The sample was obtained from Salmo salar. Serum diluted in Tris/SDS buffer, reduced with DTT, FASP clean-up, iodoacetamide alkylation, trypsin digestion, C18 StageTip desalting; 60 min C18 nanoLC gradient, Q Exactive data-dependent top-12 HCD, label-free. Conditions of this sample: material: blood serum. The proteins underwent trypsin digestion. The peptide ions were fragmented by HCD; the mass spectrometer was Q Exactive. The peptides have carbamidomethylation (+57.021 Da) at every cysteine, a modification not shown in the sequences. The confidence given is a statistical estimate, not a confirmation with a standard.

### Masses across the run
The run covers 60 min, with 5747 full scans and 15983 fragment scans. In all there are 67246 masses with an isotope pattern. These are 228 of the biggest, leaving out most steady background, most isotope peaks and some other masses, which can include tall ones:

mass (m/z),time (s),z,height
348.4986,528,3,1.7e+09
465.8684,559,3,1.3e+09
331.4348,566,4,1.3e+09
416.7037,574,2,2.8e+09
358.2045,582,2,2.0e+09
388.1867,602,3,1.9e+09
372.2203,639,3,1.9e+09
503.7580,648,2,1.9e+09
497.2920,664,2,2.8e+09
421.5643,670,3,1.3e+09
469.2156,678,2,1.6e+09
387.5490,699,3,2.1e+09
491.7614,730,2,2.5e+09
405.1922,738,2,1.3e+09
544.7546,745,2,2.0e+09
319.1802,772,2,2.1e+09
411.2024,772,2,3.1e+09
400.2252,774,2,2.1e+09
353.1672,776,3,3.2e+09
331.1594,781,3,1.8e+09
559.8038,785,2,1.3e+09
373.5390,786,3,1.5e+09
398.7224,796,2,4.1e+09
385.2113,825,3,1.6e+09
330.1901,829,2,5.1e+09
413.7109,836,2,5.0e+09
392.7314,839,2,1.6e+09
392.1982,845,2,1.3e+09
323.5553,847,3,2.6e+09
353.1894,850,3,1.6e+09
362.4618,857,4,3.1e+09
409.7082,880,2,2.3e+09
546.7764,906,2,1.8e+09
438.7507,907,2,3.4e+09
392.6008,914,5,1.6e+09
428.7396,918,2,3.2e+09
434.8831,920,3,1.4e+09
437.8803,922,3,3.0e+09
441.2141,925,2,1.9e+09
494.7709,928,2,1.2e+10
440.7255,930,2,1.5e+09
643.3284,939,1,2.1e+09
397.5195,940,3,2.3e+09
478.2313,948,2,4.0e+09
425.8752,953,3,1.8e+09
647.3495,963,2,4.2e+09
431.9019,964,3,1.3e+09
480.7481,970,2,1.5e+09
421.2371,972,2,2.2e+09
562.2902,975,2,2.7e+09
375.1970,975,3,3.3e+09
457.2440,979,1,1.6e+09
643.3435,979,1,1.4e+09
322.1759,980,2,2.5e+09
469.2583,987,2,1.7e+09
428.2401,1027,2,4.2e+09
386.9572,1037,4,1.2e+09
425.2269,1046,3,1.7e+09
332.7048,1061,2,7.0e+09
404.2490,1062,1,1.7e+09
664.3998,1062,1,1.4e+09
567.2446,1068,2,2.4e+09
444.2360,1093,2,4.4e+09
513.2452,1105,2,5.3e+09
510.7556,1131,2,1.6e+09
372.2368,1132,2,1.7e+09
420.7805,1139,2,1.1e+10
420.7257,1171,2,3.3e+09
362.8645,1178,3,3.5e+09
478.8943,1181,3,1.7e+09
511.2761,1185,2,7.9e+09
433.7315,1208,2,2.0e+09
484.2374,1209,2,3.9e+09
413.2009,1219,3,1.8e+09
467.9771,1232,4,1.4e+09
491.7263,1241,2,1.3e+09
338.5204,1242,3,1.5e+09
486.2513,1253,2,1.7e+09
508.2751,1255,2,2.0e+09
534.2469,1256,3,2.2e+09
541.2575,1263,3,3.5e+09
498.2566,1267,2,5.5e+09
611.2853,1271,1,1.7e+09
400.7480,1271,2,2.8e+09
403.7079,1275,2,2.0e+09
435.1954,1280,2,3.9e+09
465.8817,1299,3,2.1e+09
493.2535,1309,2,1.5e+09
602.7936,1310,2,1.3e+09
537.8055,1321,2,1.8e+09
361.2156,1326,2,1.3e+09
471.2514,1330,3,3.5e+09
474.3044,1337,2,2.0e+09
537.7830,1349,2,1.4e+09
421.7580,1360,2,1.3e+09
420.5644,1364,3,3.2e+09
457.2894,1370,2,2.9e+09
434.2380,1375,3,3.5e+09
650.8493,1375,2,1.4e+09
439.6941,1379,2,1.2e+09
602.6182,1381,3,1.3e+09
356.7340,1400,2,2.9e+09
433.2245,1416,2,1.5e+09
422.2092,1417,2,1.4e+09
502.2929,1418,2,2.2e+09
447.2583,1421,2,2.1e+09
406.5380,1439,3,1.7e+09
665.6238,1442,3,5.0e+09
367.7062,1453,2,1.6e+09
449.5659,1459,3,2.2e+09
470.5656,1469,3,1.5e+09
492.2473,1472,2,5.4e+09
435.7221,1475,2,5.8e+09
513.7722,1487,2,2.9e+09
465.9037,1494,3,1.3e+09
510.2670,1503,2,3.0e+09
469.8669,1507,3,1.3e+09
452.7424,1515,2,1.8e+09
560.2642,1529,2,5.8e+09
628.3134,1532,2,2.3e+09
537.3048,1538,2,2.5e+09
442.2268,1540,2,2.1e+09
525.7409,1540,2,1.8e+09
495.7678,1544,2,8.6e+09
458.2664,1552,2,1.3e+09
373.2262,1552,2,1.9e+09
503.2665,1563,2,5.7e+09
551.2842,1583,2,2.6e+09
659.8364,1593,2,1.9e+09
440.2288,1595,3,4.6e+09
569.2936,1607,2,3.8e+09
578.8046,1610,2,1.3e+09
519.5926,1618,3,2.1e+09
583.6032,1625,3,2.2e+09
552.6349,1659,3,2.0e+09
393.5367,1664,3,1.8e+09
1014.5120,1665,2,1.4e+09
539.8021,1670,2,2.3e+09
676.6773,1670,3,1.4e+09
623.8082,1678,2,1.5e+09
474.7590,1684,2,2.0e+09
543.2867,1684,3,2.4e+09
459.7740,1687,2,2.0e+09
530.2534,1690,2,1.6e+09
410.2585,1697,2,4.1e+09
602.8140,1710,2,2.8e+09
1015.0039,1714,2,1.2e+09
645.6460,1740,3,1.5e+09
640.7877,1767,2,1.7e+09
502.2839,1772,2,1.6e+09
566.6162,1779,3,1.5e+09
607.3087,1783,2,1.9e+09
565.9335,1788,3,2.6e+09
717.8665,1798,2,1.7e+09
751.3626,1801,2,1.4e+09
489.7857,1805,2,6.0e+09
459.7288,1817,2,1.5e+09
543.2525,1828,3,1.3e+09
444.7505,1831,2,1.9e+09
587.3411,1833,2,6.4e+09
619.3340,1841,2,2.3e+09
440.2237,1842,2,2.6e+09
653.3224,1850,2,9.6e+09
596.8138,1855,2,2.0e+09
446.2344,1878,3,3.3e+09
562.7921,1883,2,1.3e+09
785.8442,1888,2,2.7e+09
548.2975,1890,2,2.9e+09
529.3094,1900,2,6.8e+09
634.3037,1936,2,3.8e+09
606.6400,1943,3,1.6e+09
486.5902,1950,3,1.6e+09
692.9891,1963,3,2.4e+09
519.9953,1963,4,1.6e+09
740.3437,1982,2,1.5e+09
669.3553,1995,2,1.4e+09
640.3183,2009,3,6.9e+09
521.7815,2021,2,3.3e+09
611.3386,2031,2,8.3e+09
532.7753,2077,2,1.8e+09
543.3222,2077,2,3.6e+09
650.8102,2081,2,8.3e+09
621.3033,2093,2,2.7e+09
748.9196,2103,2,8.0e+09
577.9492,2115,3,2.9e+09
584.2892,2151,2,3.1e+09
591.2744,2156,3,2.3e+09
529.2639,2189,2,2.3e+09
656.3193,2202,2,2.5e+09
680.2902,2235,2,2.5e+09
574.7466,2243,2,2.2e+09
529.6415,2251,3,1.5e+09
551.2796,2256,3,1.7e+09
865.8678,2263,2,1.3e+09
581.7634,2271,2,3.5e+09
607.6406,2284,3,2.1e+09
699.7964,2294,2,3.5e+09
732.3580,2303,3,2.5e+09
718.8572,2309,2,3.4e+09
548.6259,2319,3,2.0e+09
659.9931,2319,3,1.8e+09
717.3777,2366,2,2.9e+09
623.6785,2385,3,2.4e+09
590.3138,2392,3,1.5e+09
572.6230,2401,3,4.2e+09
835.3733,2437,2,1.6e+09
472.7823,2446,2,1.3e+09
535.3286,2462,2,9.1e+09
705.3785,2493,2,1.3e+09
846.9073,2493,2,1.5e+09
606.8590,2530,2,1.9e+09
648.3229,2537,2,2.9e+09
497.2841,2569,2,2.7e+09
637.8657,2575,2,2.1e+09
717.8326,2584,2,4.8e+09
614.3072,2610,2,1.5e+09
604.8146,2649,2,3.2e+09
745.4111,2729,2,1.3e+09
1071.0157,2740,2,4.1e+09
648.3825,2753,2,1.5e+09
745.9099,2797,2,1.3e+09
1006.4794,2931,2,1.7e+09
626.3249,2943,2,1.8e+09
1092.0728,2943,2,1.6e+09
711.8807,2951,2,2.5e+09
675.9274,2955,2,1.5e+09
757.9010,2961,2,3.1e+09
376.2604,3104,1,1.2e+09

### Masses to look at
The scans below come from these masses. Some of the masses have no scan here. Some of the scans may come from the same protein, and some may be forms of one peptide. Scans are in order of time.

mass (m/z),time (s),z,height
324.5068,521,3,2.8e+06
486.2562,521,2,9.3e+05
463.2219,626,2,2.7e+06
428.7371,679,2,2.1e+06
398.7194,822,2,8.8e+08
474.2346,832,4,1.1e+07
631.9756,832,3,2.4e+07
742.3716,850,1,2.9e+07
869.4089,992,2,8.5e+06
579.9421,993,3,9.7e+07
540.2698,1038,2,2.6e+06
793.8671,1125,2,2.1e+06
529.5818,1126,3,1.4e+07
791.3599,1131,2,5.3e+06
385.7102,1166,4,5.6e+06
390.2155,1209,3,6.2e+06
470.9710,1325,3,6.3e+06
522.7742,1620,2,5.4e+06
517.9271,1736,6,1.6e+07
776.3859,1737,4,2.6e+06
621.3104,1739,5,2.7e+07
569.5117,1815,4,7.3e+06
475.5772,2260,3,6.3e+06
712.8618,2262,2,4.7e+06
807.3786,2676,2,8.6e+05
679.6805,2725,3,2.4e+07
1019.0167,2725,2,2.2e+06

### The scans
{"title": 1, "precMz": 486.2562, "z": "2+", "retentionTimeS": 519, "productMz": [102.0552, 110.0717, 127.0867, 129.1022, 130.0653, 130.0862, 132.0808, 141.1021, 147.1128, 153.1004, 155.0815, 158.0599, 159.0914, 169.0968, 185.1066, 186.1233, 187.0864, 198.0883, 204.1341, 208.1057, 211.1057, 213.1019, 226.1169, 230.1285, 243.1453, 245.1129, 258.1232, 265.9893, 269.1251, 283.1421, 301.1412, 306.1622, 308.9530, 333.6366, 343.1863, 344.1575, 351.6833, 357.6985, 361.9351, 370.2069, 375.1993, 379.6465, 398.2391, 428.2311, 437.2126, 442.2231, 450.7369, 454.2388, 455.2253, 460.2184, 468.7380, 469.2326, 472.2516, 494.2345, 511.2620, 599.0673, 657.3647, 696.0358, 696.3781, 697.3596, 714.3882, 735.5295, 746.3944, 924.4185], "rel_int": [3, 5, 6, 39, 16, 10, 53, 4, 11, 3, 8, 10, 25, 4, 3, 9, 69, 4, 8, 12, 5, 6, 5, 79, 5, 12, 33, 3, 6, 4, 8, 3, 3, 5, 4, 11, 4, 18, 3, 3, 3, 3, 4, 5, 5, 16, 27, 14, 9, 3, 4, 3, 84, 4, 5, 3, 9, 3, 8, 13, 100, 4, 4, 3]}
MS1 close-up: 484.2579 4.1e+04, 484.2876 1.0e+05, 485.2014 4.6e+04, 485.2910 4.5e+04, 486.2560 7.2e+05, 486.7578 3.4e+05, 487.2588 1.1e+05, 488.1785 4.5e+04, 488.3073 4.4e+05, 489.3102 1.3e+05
Peak labels:
- 127.0867: int PG-CO
- 129.1022: y1-H2O
- 130.0862: y1-NH3
- 147.1128: y1
- 155.0815: int PG
- 159.0914: imm W
- 186.1233: y2-H2O
- 204.1341: y2
- 230.1285: a2
- 243.1453: int GGK
- 258.1232: b2
- 269.1251: int PGN
- 357.6985: y8^2+
- 375.1993: y4
- 442.2231: y9-NH3^2+
- 450.7369: y9^2+
- 455.2253: y5-NH3
- 472.2516: y5
- 657.3647: y7
- 697.3596: y8-NH3
- 714.3882: y8
Rank 1: AWGGKPGNGK, confident
Source protein: Fructose-bisphosphate aldolase A (B5DGM7)

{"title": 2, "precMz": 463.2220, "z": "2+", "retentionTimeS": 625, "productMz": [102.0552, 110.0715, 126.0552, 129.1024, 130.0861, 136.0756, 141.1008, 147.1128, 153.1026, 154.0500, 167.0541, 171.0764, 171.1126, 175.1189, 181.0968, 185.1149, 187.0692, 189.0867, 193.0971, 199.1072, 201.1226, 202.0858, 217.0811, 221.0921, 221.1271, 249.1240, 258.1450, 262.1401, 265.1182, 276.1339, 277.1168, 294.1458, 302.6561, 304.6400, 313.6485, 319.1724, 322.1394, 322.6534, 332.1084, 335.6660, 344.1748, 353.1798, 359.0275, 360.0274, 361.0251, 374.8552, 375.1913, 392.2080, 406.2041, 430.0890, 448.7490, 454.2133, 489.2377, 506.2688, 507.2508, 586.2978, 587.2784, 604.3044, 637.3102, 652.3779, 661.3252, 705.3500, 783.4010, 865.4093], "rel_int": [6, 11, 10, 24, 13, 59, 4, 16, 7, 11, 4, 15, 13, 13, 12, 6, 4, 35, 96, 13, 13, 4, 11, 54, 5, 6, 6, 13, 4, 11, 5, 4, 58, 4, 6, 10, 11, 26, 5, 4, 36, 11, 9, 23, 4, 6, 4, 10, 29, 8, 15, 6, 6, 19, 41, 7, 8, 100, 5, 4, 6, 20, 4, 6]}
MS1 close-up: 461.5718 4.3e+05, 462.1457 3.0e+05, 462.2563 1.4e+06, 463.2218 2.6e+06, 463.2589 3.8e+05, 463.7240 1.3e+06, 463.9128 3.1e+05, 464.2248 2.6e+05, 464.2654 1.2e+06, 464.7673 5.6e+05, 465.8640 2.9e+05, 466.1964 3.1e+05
Peak labels:
- 136.0756: imm Y
- 171.0764: int TS-H2O
- 171.1126: int TP-CO
- 175.1189: y1
- 181.0968: int TP-H2O
- 189.0867: int TS
- 193.0971: a2
- 199.1072: int TP
- 221.0921: b2
- 265.1182: int YT
- 294.1458: a3
- 302.6561: y6^2+
- 319.1724: y3
- 322.1394: b3
- 344.1748: y7-H2O^2+
- 353.1798: y7^2+
- 406.2041: y4
- 454.2133: p-H2O^2+
- 489.2377: y5-H2O
- 507.2508: y5
- 586.2978: y6-H2O
- 587.2784: y6-NH3
- 604.3044: y6
- 705.3500: y7
Rank 1: GYTPTSGSR, confident
Source protein: Beta-2-glycoprotein 1 (LOC106564885, A0A1S3L7B6)

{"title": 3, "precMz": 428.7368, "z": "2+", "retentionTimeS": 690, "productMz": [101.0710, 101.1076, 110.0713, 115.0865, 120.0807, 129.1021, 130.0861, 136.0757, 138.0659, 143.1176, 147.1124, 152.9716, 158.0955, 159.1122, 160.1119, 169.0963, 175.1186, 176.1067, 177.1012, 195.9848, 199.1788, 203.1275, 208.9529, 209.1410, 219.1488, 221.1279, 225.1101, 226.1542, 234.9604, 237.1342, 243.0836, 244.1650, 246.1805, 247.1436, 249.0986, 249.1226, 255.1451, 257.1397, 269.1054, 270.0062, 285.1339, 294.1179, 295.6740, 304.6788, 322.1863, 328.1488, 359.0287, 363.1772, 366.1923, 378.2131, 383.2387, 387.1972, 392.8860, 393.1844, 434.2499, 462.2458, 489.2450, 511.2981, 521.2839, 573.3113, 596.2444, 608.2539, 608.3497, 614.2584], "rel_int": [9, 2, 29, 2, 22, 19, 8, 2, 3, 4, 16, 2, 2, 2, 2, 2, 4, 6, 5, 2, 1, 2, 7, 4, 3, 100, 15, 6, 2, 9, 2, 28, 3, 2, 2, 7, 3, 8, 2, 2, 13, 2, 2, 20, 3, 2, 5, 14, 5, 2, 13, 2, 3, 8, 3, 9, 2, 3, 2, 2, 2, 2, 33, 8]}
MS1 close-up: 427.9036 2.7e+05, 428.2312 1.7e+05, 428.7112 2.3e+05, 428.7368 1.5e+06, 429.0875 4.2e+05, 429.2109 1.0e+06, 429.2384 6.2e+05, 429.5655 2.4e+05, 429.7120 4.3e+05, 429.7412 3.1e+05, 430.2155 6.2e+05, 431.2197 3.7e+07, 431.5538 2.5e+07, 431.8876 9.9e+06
Peak labels:
- 101.0710: imm Q
- 101.1076: imm K
- 110.0713: imm H
- 120.0807: imm F
- 129.1021: y1-H2O
- 130.0861: y1-NH3
- 147.1124: y1
- 209.1410: int HV-CO
- 221.1279: a2
- 237.1342: int HV
- 246.1805: y2
- 249.1226: b2
- 304.6788: y5^2+
- 363.1772: int PQH
- 378.2131: y6^2+
- 383.2387: y3
- 462.2458: int PQHV
- 511.2981: y4
- 608.3497: y5
Rank 1: TFPQHVK, confident
Source protein: a variant or close relative of Fructose-bisphosphate aldolase A (B5DGM7)

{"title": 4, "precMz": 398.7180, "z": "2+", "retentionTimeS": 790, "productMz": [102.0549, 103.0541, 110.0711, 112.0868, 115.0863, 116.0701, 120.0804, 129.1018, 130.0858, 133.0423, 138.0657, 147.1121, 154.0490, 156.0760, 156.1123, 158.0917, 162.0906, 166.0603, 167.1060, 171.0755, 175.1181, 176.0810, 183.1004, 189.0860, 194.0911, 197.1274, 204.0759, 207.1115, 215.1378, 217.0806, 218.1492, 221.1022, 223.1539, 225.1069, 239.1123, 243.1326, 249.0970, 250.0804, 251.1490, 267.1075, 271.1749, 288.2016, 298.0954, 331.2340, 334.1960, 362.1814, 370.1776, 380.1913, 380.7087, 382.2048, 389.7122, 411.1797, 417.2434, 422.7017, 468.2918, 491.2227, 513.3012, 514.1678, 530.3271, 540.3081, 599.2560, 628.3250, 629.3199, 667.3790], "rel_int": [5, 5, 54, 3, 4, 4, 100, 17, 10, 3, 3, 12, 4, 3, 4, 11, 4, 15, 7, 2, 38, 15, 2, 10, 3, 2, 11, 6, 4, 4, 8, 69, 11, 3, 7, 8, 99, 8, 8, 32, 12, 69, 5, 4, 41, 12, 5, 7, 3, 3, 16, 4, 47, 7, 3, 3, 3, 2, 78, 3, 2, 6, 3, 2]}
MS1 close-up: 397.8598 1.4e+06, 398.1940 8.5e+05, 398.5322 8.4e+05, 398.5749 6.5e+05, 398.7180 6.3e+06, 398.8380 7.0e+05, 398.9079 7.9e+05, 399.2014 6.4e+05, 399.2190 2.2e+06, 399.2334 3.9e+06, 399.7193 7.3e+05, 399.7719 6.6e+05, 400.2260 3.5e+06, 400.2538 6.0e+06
Peak labels:
- 102.0549: imm E
- 112.0868: imm R-NH3
- 158.0917: y1-NH3
- 175.1181: y1
- 271.1749: y2-NH3
- 288.2016: y2
- 362.1814: b4-H2O
- 380.1913: b4
- 389.7122: p-H2O^2+
- 417.2434: y3
- 491.2227: b5-H2O
Rank 1: QPPGELR, fairly confident
Source protein: Histone-lysine N-methyltransferase, H3 lysine-79 specific (LOC106584426, A0A1S3PCB8)

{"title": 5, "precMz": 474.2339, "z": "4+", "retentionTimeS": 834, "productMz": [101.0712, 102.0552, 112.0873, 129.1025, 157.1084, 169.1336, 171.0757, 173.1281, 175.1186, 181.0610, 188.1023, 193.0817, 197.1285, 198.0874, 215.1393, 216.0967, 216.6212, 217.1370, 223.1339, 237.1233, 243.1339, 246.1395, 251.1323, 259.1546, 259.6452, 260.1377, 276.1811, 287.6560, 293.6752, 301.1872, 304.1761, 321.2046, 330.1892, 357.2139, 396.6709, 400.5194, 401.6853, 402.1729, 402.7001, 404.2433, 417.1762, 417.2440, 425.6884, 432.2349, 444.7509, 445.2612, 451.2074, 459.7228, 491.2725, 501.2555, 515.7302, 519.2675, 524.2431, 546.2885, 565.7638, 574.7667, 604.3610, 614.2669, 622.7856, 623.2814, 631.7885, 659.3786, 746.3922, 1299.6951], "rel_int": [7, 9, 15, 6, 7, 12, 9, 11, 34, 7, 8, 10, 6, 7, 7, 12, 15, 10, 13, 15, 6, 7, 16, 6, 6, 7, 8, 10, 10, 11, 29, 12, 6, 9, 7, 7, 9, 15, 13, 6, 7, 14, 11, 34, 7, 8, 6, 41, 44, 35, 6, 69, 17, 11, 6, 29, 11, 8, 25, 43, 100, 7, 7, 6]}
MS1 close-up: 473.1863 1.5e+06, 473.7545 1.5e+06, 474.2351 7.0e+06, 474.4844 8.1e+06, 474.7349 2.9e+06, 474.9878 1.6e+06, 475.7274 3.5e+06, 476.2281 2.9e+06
Peak labels:
- 101.0712: imm Q
- 102.0552: imm E
- 112.0873: imm R-NH3
- 157.1084: y1-H2O
- 175.1186: y1
- 188.1023: int QS-CO
- 198.0874: int QS-H2O
- 216.0967: int QS
- 216.6212: b3^2+
- 223.1339: y3^2+
- 251.1323: b4-H2O^2+
- 260.1377: b4^2+
- 276.1811: a2
- 287.6560: y4^2+
- 304.1761: b2
- 402.7001: y6^2+
- 404.2433: a3
- 432.2349: b3
- 445.2612: y3
- 451.2074: y7-NH3^2+
- 459.7228: y7^2+
- 491.2725: a4
- 501.2555: b4-H2O
- 515.7302: y8-NH3^2+
- 519.2675: b4
- 524.2431: y8^2+
- 565.7638: y9-H2O^2+
- 574.7667: y9^2+
- 622.7856: y10-H2O^2+
- 623.2814: y10-NH3^2+
- 631.7885: y10^2+
- 746.3922: b6
Rank 1: RFQSINTENTEENRR, confident
Source protein: Fructose-bisphosphate aldolase A (B5DGM7)

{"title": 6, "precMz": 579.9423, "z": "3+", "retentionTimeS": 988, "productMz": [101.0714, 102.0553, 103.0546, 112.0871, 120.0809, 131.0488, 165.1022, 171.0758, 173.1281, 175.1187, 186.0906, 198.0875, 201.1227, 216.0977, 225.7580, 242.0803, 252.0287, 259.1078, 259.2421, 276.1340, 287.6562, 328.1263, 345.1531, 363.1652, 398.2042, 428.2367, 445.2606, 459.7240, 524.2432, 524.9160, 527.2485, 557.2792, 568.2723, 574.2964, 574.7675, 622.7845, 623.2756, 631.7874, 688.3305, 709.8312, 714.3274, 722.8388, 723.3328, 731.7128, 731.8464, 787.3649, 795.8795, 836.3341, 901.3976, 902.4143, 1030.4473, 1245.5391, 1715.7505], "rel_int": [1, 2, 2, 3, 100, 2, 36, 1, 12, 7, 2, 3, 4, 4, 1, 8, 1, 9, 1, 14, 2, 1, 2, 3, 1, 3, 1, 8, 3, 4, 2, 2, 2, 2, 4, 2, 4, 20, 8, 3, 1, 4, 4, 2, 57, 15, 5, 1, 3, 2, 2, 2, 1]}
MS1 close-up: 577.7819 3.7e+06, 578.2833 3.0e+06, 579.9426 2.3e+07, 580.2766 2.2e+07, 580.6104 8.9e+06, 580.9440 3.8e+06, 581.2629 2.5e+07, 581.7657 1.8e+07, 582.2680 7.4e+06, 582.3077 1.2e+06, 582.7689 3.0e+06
Against scan 5, the neutral mass is about 156.10 Da lighter. The peaks in common include that scan's y1, y3, y4^2+, y7^2+, y8^2+, y9^2+ and y10^2+. Shifted by that mass: scan 5's b3 to 276.1340 (b2 here), b4 to 363.1652 (b3 here).
Peak labels:
- 101.0714: imm Q
- 102.0553: imm E
- 112.0871: imm R-NH3
- 120.0809: imm F
- 173.1281: int SI-CO
- 175.1187: y1
- 198.0875: int QS-H2O
- 201.1227: int SI
- 216.0977: int QS
- 259.1078: b2-NH3
- 276.1340: b2
- 287.6562: y4^2+
- 345.1531: b3-H2O
- 363.1652: b3
- 428.2367: y3-NH3
- 445.2606: y3
- 459.7240: y7^2+
- 524.2432: y8^2+
- 557.2792: y4-NH3
- 574.7675: y9^2+
- 622.7845: y10-H2O^2+
- 623.2756: y10-NH3^2+
- 631.7874: y10^2+
- 688.3305: y11^2+
- 722.8388: y12-H2O^2+
- 723.3328: y12-NH3^2+
- 731.8464: y12^2+
- 787.3649: y6-NH3
- 795.8795: y13^2+
- 1030.4473: y8-NH3
- 1245.5391: y10-NH3
Rank 1: FQSINTENTEENRR, confident
Source protein: Fructose-bisphosphate aldolase A (B5DGM7)

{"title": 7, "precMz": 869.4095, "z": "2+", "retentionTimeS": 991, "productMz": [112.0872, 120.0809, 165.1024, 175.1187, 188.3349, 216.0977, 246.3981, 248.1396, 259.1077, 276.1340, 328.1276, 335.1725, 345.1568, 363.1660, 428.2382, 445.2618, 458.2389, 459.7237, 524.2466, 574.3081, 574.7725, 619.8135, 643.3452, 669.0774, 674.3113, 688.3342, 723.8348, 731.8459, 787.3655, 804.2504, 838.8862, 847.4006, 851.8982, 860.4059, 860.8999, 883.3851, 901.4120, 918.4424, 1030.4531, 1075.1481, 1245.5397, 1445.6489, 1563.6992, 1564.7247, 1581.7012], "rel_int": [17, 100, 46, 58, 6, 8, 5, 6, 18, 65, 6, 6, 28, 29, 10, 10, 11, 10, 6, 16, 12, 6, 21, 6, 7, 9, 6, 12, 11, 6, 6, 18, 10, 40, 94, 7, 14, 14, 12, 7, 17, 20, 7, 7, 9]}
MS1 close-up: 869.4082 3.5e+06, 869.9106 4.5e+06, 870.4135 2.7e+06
Same neutral mass as scan 6, at another charge and at about the same time. Recurring here: that scan's b3, y1, y3, y7^2+, y8^2+, y9^2+, y11^2+ and y12^2+.
Peak labels:
- 112.0872: imm R-NH3
- 120.0809: imm F
- 175.1187: y1
- 216.0977: int QS
- 248.1396: a2
- 259.1077: b2-NH3
- 276.1340: b2
- 335.1725: a3
- 345.1568: b3-H2O
- 363.1660: b3
- 428.2382: y3-NH3
- 445.2618: y3
- 458.2389: b4-H2O
- 459.7237: y7^2+
- 524.2466: y8^2+
- 574.3081: y4
- 574.7725: y9^2+
- 674.3113: b6-NH3
- 688.3342: y11^2+
- 731.8459: y12^2+
- 787.3655: y6-NH3
- 860.4059: p-H2O^2+
- 860.8999: p-NH3^2+
- 901.4120: y7-NH3
- 918.4424: y7
- 1030.4531: y8-NH3
- 1245.5397: y10-NH3
- 1445.6489: y12-NH3
- 1563.6992: b13
Rank 1: FQSINTENTEENRR, confident
Source protein: Fructose-bisphosphate aldolase A (B5DGM7)

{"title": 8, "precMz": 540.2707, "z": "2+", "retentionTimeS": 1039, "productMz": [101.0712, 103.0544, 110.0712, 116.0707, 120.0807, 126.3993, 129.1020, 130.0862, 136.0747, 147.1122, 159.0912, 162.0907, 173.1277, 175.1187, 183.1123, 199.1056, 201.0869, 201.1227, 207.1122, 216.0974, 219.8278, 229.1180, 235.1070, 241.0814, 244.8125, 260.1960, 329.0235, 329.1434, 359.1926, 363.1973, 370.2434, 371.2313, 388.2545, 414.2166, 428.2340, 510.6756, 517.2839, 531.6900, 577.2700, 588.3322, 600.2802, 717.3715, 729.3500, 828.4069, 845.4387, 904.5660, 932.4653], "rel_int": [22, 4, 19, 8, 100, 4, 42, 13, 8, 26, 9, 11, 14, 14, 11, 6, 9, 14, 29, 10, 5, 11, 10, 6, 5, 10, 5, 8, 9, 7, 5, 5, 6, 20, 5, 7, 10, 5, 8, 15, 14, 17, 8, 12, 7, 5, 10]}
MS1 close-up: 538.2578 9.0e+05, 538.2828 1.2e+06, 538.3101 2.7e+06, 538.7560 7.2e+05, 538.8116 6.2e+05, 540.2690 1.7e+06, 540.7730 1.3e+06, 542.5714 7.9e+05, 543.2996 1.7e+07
Peak labels:
- 101.0712: imm Q
- 120.0807: imm F
- 129.1020: y1-H2O
- 130.0862: y1-NH3
- 147.1122: y1
- 201.0869: int EA
- 207.1122: a2
- 216.0974: int SQ
- 235.1070: b2
- 260.1960: y2
- 329.1434: int QEA
- 359.1926: y6^2+
- 370.2434: y3-H2O
- 371.2313: y3-NH3
- 388.2545: y3
- 414.2166: y7-H2O^2+
- 588.3322: y5
- 717.3715: y6
- 828.4069: y7-NH3
- 845.4387: y7
- 932.4653: y8
Rank 1: FSQEAEQLK, confident
Source protein: Apolipoprotein A-IV (APOA4, B5XCQ3)

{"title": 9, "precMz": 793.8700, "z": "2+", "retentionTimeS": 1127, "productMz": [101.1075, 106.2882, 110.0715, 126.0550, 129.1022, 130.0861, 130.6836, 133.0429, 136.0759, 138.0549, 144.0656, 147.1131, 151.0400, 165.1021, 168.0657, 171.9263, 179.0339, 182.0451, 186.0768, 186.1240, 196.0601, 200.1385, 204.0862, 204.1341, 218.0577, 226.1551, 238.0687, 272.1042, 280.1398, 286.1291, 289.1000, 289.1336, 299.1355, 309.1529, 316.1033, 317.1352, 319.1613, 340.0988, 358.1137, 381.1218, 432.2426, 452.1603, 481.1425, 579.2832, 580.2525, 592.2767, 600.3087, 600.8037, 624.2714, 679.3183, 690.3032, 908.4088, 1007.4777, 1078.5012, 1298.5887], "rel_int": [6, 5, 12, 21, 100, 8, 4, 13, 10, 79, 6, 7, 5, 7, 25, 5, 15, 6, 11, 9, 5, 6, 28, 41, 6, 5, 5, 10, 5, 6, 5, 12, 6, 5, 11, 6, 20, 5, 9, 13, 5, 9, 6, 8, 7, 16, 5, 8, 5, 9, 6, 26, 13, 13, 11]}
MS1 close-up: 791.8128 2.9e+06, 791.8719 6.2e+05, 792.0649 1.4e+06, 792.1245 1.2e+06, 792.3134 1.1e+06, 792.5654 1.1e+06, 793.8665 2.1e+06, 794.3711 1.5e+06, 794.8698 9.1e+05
Peak labels:
- 101.1075: a1
- 129.1022: y1-H2O
- 130.0861: y1-NH3
- 133.0429: imm C(cam)
- 136.0759: imm Y
- 147.1131: y1
- 186.1240: y2-H2O
- 204.1341: y2
- 272.1042: b2-NH3
- 289.1336: b2
- 319.1613: y3
- 381.1218: int CGY
- 432.2426: y4
- 452.1603: int CGYA
- 580.2525: b5
- 592.2767: y5
- 679.3183: b6
- 908.4088: y8
- 1007.4777: y9
- 1078.5012: y10
- 1298.5887: y12
Rank 1: KCGYAVSTQCIDGK, confident
Source protein: Beta-2-glycoprotein 1 (LOC106564885, A0A1S3L7B6)

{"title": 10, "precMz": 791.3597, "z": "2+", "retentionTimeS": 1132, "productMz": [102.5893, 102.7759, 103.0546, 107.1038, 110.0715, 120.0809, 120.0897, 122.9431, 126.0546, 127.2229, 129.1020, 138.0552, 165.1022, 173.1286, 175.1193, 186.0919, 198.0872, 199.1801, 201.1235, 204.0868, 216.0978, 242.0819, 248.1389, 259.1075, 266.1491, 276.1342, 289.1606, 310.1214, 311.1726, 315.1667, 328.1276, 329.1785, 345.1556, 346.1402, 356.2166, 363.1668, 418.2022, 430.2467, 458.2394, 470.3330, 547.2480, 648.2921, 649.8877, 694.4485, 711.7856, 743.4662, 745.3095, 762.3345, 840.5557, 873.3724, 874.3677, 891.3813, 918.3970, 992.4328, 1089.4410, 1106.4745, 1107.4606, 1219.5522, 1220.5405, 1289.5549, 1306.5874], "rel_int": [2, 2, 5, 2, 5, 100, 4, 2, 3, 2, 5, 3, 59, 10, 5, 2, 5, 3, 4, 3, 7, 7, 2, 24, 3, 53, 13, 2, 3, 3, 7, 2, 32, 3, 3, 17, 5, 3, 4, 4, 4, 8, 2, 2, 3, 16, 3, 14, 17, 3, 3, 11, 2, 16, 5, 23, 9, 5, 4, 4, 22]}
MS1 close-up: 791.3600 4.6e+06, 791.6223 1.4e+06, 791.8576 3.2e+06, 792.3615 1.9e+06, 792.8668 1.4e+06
Compared with scan 7, this peptide measures about 156.10 Da lighter. Shared peaks include scan 7's b2, b3 and y1. Moved by the same mass: scan 7's y3 to 289.1606 (y2 here), y4 to 418.2022 (y3 here), y7 to 762.3345 (y6 here).
Peak labels:
- 120.0809: imm F
- 173.1286: int SI-CO
- 175.1193: y1
- 198.0872: int QS-H2O
- 201.1235: int SI
- 216.0978: int QS
- 248.1389: a2
- 259.1075: b2-NH3
- 276.1342: b2
- 289.1606: y2
- 315.1667: int SIN
- 345.1556: b3-H2O
- 346.1402: b3-NH3
- 363.1668: b3
- 418.2022: y3
- 458.2394: b4-H2O
- 547.2480: y4
- 648.2921: y5
- 745.3095: y6-NH3
- 762.3345: y6
- 873.3724: y7-H2O
- 874.3677: y7-NH3
- 891.3813: y7
- 992.4328: y8
- 1089.4410: y9-NH3
- 1106.4745: y9
- 1219.5522: y10
- 1289.5549: y11-NH3
- 1306.5874: y11
Rank 1: FQSINTENTEENR, confident
Source protein: Fructose-bisphosphate aldolase A (B5DGM7)

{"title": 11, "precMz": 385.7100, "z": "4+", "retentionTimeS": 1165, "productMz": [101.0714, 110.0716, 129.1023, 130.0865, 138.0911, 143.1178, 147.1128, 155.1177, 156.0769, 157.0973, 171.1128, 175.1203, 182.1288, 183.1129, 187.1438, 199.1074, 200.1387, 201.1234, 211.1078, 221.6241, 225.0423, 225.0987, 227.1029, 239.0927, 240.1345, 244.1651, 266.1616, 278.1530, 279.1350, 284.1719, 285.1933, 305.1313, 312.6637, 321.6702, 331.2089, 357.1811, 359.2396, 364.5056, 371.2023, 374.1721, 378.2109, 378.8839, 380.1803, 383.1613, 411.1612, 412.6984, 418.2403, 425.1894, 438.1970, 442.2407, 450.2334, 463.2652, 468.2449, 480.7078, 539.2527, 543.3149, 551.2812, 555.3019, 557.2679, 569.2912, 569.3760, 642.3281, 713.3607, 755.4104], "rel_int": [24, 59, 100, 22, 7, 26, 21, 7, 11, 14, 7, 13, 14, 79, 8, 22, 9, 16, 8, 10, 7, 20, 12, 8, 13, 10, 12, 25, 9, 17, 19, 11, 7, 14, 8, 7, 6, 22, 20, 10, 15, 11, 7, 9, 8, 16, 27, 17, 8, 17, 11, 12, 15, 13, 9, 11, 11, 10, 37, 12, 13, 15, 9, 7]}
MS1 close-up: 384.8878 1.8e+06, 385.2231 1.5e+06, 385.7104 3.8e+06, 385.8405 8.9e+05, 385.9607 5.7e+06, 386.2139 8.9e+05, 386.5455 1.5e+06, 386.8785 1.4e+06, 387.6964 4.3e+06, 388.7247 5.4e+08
Peak labels:
- 101.0714: a1
- 110.0716: imm H
- 129.1023: y1-H2O
- 130.0865: y1-NH3
- 147.1128: y1
- 221.6241: y4^2+
- 266.1616: y2-H2O
- 279.1350: y5^2+
- 284.1719: y2
- 357.1811: y7^2+
- 371.2023: y3
- 411.1612: int DASH
- 412.6984: y8-NH3^2+
- 442.2407: y4
- 468.2449: b4-NH3
- 539.2527: y5-H2O
- 557.2679: y5
- 569.2912: b5-NH3
- 713.3607: y7
Rank 1: QDKLTLQGVDASHK, fairly confident
Source protein: Lysozyme g (lysG, A6PZ97)

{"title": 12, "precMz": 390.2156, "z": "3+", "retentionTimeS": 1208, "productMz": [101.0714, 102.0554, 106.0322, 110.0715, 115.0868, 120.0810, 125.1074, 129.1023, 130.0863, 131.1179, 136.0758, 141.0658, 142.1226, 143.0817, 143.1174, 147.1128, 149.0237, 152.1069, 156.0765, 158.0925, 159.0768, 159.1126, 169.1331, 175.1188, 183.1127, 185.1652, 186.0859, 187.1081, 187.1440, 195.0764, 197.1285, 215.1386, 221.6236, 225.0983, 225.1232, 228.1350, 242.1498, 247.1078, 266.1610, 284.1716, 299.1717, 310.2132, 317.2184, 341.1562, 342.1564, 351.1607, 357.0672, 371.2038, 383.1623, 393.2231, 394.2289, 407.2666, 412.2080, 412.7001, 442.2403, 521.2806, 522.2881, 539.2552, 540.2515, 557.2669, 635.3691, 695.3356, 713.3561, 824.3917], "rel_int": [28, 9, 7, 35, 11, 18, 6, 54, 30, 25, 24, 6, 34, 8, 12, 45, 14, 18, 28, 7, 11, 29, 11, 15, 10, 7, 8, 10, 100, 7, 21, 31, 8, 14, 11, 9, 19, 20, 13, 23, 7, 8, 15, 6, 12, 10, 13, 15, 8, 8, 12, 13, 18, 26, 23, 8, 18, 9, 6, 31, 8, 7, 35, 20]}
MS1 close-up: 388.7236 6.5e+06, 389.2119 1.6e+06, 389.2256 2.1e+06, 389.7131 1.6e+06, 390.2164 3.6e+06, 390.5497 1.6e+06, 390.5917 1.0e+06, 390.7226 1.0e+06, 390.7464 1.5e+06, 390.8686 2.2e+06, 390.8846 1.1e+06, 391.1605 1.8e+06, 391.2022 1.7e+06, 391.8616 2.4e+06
Against scan 11, the neutral mass is about 371.19 Da lighter. The peaks in common include scan 11's y1, y2, y3, y4, y4^2+, y5 and y7.
Peak labels:
- 101.0714: imm Q
- 110.0715: imm H
- 129.1023: y1-H2O
- 130.0863: y1-NH3
- 141.0658: int AS-H2O
- 147.1128: y1
- 158.0925: int QG-CO
- 159.0768: int AS
- 186.0859: int QG
- 187.1440: a2
- 197.1285: b2-H2O
- 215.1386: b2
- 221.6236: y4^2+
- 225.0983: int SH
- 242.1498: int LQ
- 266.1610: y2-H2O
- 284.1716: y2
- 299.1717: int LQG
- 310.2132: b3-H2O
- 371.2038: y3
- 412.2080: y8-H2O^2+
- 412.7001: y8-NH3^2+
- 442.2403: y4
- 539.2552: y5-H2O
- 557.2669: y5
- 713.3561: y7
- 824.3917: y8-NH3
Rank 1: LTLQGVDASHK, confident
Source protein: Lysozyme g (lysG, A6PZ97)

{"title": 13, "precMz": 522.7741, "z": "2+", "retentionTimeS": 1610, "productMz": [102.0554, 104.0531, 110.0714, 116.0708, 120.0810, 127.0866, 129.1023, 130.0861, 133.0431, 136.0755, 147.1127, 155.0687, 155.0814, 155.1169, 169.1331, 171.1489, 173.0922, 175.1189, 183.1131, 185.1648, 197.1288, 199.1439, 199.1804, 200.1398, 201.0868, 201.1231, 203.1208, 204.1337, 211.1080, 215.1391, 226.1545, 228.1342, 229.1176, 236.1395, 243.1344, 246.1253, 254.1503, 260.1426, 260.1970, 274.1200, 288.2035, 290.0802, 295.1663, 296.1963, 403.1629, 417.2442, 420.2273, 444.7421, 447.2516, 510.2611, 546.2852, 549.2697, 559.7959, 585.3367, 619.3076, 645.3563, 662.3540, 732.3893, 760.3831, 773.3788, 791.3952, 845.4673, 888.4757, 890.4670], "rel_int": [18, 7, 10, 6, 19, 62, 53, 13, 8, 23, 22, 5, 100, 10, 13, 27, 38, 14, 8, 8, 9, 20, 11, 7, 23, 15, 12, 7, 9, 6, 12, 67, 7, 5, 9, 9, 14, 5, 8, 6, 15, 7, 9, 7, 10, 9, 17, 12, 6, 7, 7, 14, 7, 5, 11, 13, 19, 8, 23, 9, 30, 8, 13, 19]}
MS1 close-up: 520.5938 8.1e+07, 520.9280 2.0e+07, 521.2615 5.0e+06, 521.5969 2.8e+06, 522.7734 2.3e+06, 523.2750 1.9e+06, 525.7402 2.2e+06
Peak labels:
- 102.0554: imm E
- 127.0866: a2
- 129.1023: y1-H2O
- 130.0861: y1-NH3
- 133.0431: imm C(cam)
- 147.1127: y1
- 155.0814: b2
- 226.1545: a3
- 236.1395: b3-H2O
- 254.1503: b3
- 260.1970: y2
- 403.1629: int IEC
- 420.2273: y3
- 549.2697: y4
- 662.3540: y5
- 773.3788: y6-H2O
- 791.3952: y6
- 890.4670: y7
Rank 1: GPVEIECLK, confident
Source protein: Beta-2-glycoprotein 1 (LOC106564885, A0A1S3L7B6)

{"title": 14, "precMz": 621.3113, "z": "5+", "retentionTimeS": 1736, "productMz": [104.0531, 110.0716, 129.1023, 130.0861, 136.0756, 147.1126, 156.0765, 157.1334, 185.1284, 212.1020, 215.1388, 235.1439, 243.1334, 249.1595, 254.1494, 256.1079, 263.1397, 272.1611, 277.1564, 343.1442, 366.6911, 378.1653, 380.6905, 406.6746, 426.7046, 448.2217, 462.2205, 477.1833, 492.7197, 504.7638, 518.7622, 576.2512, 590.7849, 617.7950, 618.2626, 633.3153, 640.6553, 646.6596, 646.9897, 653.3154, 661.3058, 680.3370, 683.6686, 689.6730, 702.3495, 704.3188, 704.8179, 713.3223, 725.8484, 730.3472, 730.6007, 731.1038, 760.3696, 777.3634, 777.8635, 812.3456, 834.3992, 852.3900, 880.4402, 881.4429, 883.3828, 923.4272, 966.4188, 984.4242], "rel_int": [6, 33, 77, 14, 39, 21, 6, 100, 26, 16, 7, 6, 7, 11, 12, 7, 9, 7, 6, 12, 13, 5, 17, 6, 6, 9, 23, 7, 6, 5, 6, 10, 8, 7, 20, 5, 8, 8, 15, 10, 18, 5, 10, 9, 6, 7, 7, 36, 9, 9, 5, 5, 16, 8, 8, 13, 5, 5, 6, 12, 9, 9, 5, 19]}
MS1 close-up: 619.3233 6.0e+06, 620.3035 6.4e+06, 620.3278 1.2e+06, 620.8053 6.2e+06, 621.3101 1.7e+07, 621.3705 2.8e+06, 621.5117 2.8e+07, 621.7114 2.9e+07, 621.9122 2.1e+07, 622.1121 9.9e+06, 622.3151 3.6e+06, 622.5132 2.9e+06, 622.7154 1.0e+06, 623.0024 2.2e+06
Peak labels:
- 104.0531: imm M
- 110.0716: imm H
- 129.1023: y1-H2O
- 130.0861: y1-NH3
- 136.0756: imm Y
- 147.1126: y1
- 157.1334: a2
- 185.1284: b2
- 212.1020: int PN
- 215.1388: int TL
- 235.1439: int VY-CO
- 243.1334: int LE
- 249.1595: int YL-CO
- 254.1494: b3-H2O
- 263.1397: int VY
- 272.1611: b3
- 277.1564: int YL
- 343.1442: int PNM
- 378.1653: y6^2+
- 380.6905: b7^2+
- 406.6746: y7^2+
- 462.2205: b8^2+
- 477.1833: int SDHH
- 492.7197: y9^2+
- 518.7622: b9^2+
- 618.2626: y5
- 646.6596: y18^3+
- 646.9897: y18^3+ 13C
- 653.3154: b12-H2O^2+
- 661.3058: b6
- 689.6730: y19^3+
- 704.3188: y13-H2O^2+
- 704.8179: y13-NH3^2+
- 713.3223: y13^2+
- 760.3696: b7
- 777.3634: y14^2+
- 777.8635: y14^2+ 13C
- 812.3456: y7
- 881.4429: y16-H2O^2+
- 883.3828: y8
- 923.4272: b8
- 966.4188: y9-H2O
- 984.4242: y9
Rank 1: ALSDHHVYLEGTLLKPNMVTAGHSCSHK, confident
Source protein: Fructose-bisphosphate aldolase A (B5DGM7)

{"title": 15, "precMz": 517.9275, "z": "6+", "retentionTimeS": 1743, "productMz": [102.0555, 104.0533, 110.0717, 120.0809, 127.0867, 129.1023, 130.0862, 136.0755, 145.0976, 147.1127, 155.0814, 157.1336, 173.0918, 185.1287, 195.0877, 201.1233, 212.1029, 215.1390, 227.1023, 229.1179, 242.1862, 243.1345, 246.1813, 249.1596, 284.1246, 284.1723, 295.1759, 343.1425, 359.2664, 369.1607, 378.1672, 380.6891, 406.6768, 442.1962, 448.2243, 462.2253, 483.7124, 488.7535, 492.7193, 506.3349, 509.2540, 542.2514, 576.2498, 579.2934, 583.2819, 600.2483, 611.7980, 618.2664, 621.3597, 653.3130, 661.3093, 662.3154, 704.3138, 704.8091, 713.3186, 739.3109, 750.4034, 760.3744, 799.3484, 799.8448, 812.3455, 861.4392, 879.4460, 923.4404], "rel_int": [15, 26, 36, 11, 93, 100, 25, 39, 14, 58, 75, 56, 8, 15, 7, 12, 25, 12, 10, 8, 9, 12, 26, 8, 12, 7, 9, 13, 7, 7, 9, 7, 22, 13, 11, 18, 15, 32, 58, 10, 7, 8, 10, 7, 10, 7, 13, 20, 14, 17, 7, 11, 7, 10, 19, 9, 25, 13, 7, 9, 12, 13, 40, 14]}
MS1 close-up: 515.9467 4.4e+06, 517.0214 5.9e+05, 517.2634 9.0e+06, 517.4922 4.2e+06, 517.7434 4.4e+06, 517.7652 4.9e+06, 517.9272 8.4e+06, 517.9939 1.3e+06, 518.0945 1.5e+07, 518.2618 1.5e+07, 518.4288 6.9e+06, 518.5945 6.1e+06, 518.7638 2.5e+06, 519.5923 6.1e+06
The same neutral mass as scan 14, at another charge and at about the same time. Recurring here: that scan's b8^2+, y1, y5, y6^2+, y7, y7^2+, y9^2+ and y13^2+.
Peak labels:
- 102.0555: imm E
- 104.0533: imm M
- 110.0717: imm H
- 129.1023: y1-H2O
- 130.0862: y1-NH3
- 136.0755: imm Y
- 145.0976: int TA-CO
- 147.1127: y1
- 157.1336: a2
- 173.0918: int TA
- 185.1287: b2
- 195.0877: int GH
- 201.1233: int LS
- 212.1029: int PN
- 215.1390: int TL
- 242.1862: int LK
- 243.1345: int LE
- 284.1723: y2
- 343.1425: int PNM
- 369.1607: y6-H2O^2+
- 378.1672: y6^2+
- 380.6891: b7^2+
- 406.6768: y7^2+
- 442.1962: y8^2+
- 462.2253: b8^2+
- 483.7124: y9-H2O^2+
- 492.7193: y9^2+
- 542.2514: y10^2+
- 583.2819: b10^2+
- 600.2483: y5-H2O
- 611.7980: b11^2+
- 618.2664: y5
- 653.3130: b12-H2O^2+
- 661.3093: b6
- 662.3154: b12^2+
- 704.3138: y13-H2O^2+
- 704.8091: y13-NH3^2+
- 713.3186: y13^2+
- 760.3744: b7
- 812.3455: y7
- 923.4404: b8
Rank 1: ALSDHHVYLEGTLLKPNMVTAGHSCSHK, confident
Source protein: Fructose-bisphosphate aldolase A (B5DGM7)
Probable co-eluting peptide: GPEEDFIVK (2+), giving b2 155.0814, y2 246.1813, b3 284.1246, y3 359.2664, y4 506.3349, y5 621.3597, y6 750.4034, y7 879.4460

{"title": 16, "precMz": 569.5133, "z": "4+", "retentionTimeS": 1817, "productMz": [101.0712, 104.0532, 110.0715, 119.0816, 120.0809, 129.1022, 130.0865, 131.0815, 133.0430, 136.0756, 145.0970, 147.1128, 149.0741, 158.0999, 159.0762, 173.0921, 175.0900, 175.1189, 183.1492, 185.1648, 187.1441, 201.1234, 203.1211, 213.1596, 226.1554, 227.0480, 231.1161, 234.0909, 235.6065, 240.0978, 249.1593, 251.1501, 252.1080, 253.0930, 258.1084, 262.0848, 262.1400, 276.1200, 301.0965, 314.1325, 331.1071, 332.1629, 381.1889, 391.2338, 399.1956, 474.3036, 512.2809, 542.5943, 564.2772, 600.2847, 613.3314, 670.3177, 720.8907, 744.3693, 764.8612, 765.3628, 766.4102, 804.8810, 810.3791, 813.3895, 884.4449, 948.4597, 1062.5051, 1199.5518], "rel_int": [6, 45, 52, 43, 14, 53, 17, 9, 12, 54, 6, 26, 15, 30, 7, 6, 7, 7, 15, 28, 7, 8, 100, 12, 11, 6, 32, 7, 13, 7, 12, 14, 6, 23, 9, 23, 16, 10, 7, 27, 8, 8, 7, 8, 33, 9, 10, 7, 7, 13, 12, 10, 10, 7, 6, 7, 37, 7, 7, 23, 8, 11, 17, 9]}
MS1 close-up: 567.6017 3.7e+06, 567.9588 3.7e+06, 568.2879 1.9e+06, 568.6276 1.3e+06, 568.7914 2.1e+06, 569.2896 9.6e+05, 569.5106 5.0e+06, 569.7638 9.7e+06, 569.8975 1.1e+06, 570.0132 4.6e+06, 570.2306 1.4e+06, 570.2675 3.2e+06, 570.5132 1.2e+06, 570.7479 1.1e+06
Peak labels:
- 104.0532: imm M
- 110.0715: imm H
- 120.0809: imm F
- 129.1022: y1-H2O
- 130.0865: y1-NH3
- 131.0815: int SA-CO
- 133.0430: imm C(cam)
- 147.1128: y1
- 159.0762: int SA
- 201.1234: int VT
- 203.1211: a2
- 231.1161: b2
- 234.0909: int TC-CO
- 251.1501: int IH
- 252.1080: int HN
- 253.0930: int HD
- 262.0848: int TC
- 262.1400: y2
- 314.1325: int PTD
- 332.1629: b3
- 381.1889: y3-H2O
- 399.1956: y3
- 512.2809: y4
- 542.5943: y14^3+
- 564.2772: int PTDIH
- 600.2847: y10^2+
- 613.3314: y5
- 744.3693: y6
- 764.8612: y13^2+
- 765.3628: y13^2+ 13C
- 804.8810: y14-NH3^2+
- 813.3895: y14^2+
- 948.4597: y8
- 1062.5051: y9
- 1199.5518: y10
Rank 1: MVTCSAPTDIHNGFMTIHDK, confident
Source protein: Beta-2-glycoprotein 1 (LOC106564885, A0A1S3L7B6)

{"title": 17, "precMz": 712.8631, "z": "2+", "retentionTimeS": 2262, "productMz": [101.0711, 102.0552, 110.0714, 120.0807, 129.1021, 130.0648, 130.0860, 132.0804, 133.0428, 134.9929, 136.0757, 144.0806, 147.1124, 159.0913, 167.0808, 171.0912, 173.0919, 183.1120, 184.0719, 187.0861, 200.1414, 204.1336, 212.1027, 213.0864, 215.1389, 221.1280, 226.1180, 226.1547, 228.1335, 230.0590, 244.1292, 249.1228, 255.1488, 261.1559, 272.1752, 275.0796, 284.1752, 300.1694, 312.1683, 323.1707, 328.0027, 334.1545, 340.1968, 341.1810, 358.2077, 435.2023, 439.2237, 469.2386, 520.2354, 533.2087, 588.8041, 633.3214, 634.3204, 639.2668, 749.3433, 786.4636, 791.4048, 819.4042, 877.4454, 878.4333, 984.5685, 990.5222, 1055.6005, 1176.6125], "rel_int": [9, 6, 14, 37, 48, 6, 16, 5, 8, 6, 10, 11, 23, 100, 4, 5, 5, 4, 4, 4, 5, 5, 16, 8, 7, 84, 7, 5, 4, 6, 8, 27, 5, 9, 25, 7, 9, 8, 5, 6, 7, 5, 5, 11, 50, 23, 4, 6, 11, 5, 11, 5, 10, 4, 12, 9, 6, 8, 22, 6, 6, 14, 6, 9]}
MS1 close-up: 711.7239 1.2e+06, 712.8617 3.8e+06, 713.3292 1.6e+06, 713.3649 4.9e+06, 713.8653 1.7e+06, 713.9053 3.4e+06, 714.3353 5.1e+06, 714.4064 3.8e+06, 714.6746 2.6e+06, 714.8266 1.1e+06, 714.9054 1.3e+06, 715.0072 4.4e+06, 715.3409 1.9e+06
Peak labels:
- 102.0552: imm E
- 120.0807: imm F
- 129.1021: y1-H2O
- 130.0860: y1-NH3
- 147.1124: y1
- 159.0913: imm W
- 212.1027: int PN
- 221.1280: a2
- 244.1292: y2-NH3
- 249.1228: b2
- 261.1559: y2
- 272.1752: int WI-CO
- 300.1694: int WI
- 334.1545: int FW
- 340.1968: y3-H2O
- 341.1810: y3-NH3
- 358.2077: y3
- 435.2023: b3
- 439.2237: y7^2+
- 469.2386: y4-H2O
- 520.2354: int KDFE
- 588.8041: y9^2+
- 634.3204: y5
- 749.3433: y6
- 791.4048: b6
- 877.4454: y7
- 990.5222: y8
- 1176.6125: y9
Rank 1: TFWIKDFEPNK, confident
Source protein: Beta-2-glycoprotein 1 (LOC106564885, A0A1S3L7B6)

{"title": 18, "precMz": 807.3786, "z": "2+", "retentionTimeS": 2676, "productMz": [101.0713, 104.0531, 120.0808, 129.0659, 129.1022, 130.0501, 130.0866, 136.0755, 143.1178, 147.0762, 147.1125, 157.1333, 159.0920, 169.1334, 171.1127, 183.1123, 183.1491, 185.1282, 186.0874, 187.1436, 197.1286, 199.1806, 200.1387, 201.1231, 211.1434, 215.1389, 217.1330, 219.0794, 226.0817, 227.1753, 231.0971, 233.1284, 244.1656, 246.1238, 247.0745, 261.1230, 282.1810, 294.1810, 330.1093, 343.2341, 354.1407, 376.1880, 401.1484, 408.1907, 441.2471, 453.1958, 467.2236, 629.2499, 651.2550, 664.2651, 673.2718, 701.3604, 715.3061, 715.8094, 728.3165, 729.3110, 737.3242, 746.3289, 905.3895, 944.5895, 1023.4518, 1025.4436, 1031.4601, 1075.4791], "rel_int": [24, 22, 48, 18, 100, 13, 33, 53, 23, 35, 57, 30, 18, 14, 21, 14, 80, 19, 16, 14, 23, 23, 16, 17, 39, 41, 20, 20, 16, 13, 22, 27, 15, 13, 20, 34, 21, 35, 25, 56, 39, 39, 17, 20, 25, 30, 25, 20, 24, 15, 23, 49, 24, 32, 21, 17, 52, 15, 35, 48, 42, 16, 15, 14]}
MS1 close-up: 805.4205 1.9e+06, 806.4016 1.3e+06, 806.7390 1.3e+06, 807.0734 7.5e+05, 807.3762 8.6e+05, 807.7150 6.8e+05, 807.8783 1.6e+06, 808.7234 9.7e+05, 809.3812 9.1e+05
Peak labels:
- 104.0531: imm M
- 129.1022: y1-H2O
- 130.0866: y1-NH3
- 136.0755: imm Y
- 147.1125: y1
- 219.0794: a2
- 247.0745: b2
- 330.1093: b3-H2O
- 401.1484: b4-H2O
Rank 1: DMTAYAEALDSDALK, tentative
Source protein: Apolipoprotein A-IV (APOA4, B5XCQ3), if the peptide is right

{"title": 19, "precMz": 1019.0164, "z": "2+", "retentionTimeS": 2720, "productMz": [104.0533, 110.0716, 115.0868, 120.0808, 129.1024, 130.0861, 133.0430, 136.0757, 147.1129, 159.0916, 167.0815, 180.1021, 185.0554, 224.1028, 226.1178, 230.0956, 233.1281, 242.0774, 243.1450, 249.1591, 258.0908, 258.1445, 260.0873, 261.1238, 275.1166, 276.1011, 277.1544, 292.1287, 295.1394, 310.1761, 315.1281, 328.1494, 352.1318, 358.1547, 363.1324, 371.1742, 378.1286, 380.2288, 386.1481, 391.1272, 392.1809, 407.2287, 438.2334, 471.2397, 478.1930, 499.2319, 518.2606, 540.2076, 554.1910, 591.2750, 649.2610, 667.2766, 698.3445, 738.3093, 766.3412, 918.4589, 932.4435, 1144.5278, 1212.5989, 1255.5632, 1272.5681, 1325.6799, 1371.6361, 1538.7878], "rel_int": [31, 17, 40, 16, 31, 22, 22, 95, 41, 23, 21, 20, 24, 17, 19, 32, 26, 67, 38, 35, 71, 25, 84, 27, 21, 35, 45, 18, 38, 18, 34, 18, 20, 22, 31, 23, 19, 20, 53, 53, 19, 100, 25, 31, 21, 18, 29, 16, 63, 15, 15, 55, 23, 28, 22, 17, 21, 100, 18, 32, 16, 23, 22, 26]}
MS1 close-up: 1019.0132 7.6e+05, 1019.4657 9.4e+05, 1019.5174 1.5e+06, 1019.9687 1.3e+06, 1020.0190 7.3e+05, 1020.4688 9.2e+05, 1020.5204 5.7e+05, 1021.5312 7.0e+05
Peak labels:
- 110.0716: imm H
- 120.0808: imm F
- 129.1024: y1-H2O
- 130.0861: y1-NH3
- 133.0430: imm C(cam)
- 136.0757: imm Y
- 147.1129: y1
- 226.1178: b3
- 258.1445: y2-NH3
- 358.1547: a4
- 371.1742: int PCI
- 386.1481: b4
- 438.2334: y3
- 471.2397: a5
- 499.2319: b5
- 918.4589: y7
- 1212.5989: y9
- 1325.6799: y10
- 1538.7878: y13
Rank 1: AGPCIGGVIFFHETLYQK, fairly confident
Source protein: Fructose-bisphosphate aldolase A (B5DGM7)
Probable co-eluting peptide: DSGMYLVQPDSFYQPYK (2+), giving b3 260.0873, y2 310.1761, b4 391.1272, y3 407.2287, b5 554.1910, b6 667.2766, y5 698.3445, b7 766.3412, y7 932.4435, y9 1144.5278

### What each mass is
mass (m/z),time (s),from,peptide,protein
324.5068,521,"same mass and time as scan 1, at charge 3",AWGGKPGNGK,Fructose-bisphosphate aldolase A (B5DGM7)
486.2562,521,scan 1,AWGGKPGNGK,Fructose-bisphosphate aldolase A (B5DGM7)
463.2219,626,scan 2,GYTPTSGSR,Beta-2-glycoprotein 1 (A0A1S3L7B6)
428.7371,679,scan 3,TFPQHVK,a variant or close relative of Fructose-bisphosphate aldolase A (B5DGM7)
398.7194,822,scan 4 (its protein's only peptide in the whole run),QPPGELR,"Histone-lysine N-methyltransferase, H3 lysine-79 specific (A0A1S3PCB8) (rests on one peptide)"
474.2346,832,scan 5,RFQSINTENTEENRR,Fructose-bisphosphate aldolase A (B5DGM7)
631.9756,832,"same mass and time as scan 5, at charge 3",RFQSINTENTEENRR,Fructose-bisphosphate aldolase A (B5DGM7)
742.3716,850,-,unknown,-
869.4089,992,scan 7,FQSINTENTEENRR,Fructose-bisphosphate aldolase A (B5DGM7)
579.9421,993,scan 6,FQSINTENTEENRR,Fructose-bisphosphate aldolase A (B5DGM7)
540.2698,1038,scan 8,FSQEAEQLK,APOA4
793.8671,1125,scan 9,KCGYAVSTQCIDGK,Beta-2-glycoprotein 1 (A0A1S3L7B6)
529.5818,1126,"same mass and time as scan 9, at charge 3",KCGYAVSTQCIDGK,Beta-2-glycoprotein 1 (A0A1S3L7B6)
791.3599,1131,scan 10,FQSINTENTEENR,Fructose-bisphosphate aldolase A (B5DGM7)
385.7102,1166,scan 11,QDKLTLQGVDASHK,lysG
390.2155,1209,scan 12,LTLQGVDASHK,lysG
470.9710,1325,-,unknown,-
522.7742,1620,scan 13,GPVEIECLK,Beta-2-glycoprotein 1 (A0A1S3L7B6)
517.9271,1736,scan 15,ALSDHHVYLEGTLLKPNMVTAGHSCSHK,Fructose-bisphosphate aldolase A (B5DGM7)
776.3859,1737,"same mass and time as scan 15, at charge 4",ALSDHHVYLEGTLLKPNMVTAGHSCSHK,Fructose-bisphosphate aldolase A (B5DGM7)
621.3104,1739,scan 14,ALSDHHVYLEGTLLKPNMVTAGHSCSHK,Fructose-bisphosphate aldolase A (B5DGM7)
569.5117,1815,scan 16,MVTCSAPTDIHNGFMTIHDK,Beta-2-glycoprotein 1 (A0A1S3L7B6)
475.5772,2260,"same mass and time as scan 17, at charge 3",TFWIKDFEPNK,Beta-2-glycoprotein 1 (A0A1S3L7B6)
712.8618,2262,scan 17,TFWIKDFEPNK,Beta-2-glycoprotein 1 (A0A1S3L7B6)
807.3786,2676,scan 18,DMTAYAEALDSDALK (uncertain),"APOA4, if the peptide is right"
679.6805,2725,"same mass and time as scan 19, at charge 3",AGPCIGGVIFFHETLYQK,Fructose-bisphosphate aldolase A (B5DGM7)
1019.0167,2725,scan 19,AGPCIGGVIFFHETLYQK,Fructose-bisphosphate aldolase A (B5DGM7)

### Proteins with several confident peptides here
- Scans 1, 3, 5, 6, 7, 10, 14, 15 and 19: 7 peptides of Fructose-bisphosphate aldolase A (B5DGM7) or of its close relatives.
- Scans 2, 9, 13, 16 and 17: 5 peptides of Beta-2-glycoprotein 1 (LOC106564885, A0A1S3L7B6). These scans cover residues 56-64, 204-223, 244-252, 281-291 and 308-321 of its 351 residues.
- Scans 11 and 12: 2 peptides of Lysozyme g (lysG, A6PZ97). These scans cover residues 38-51 of its 200 residues.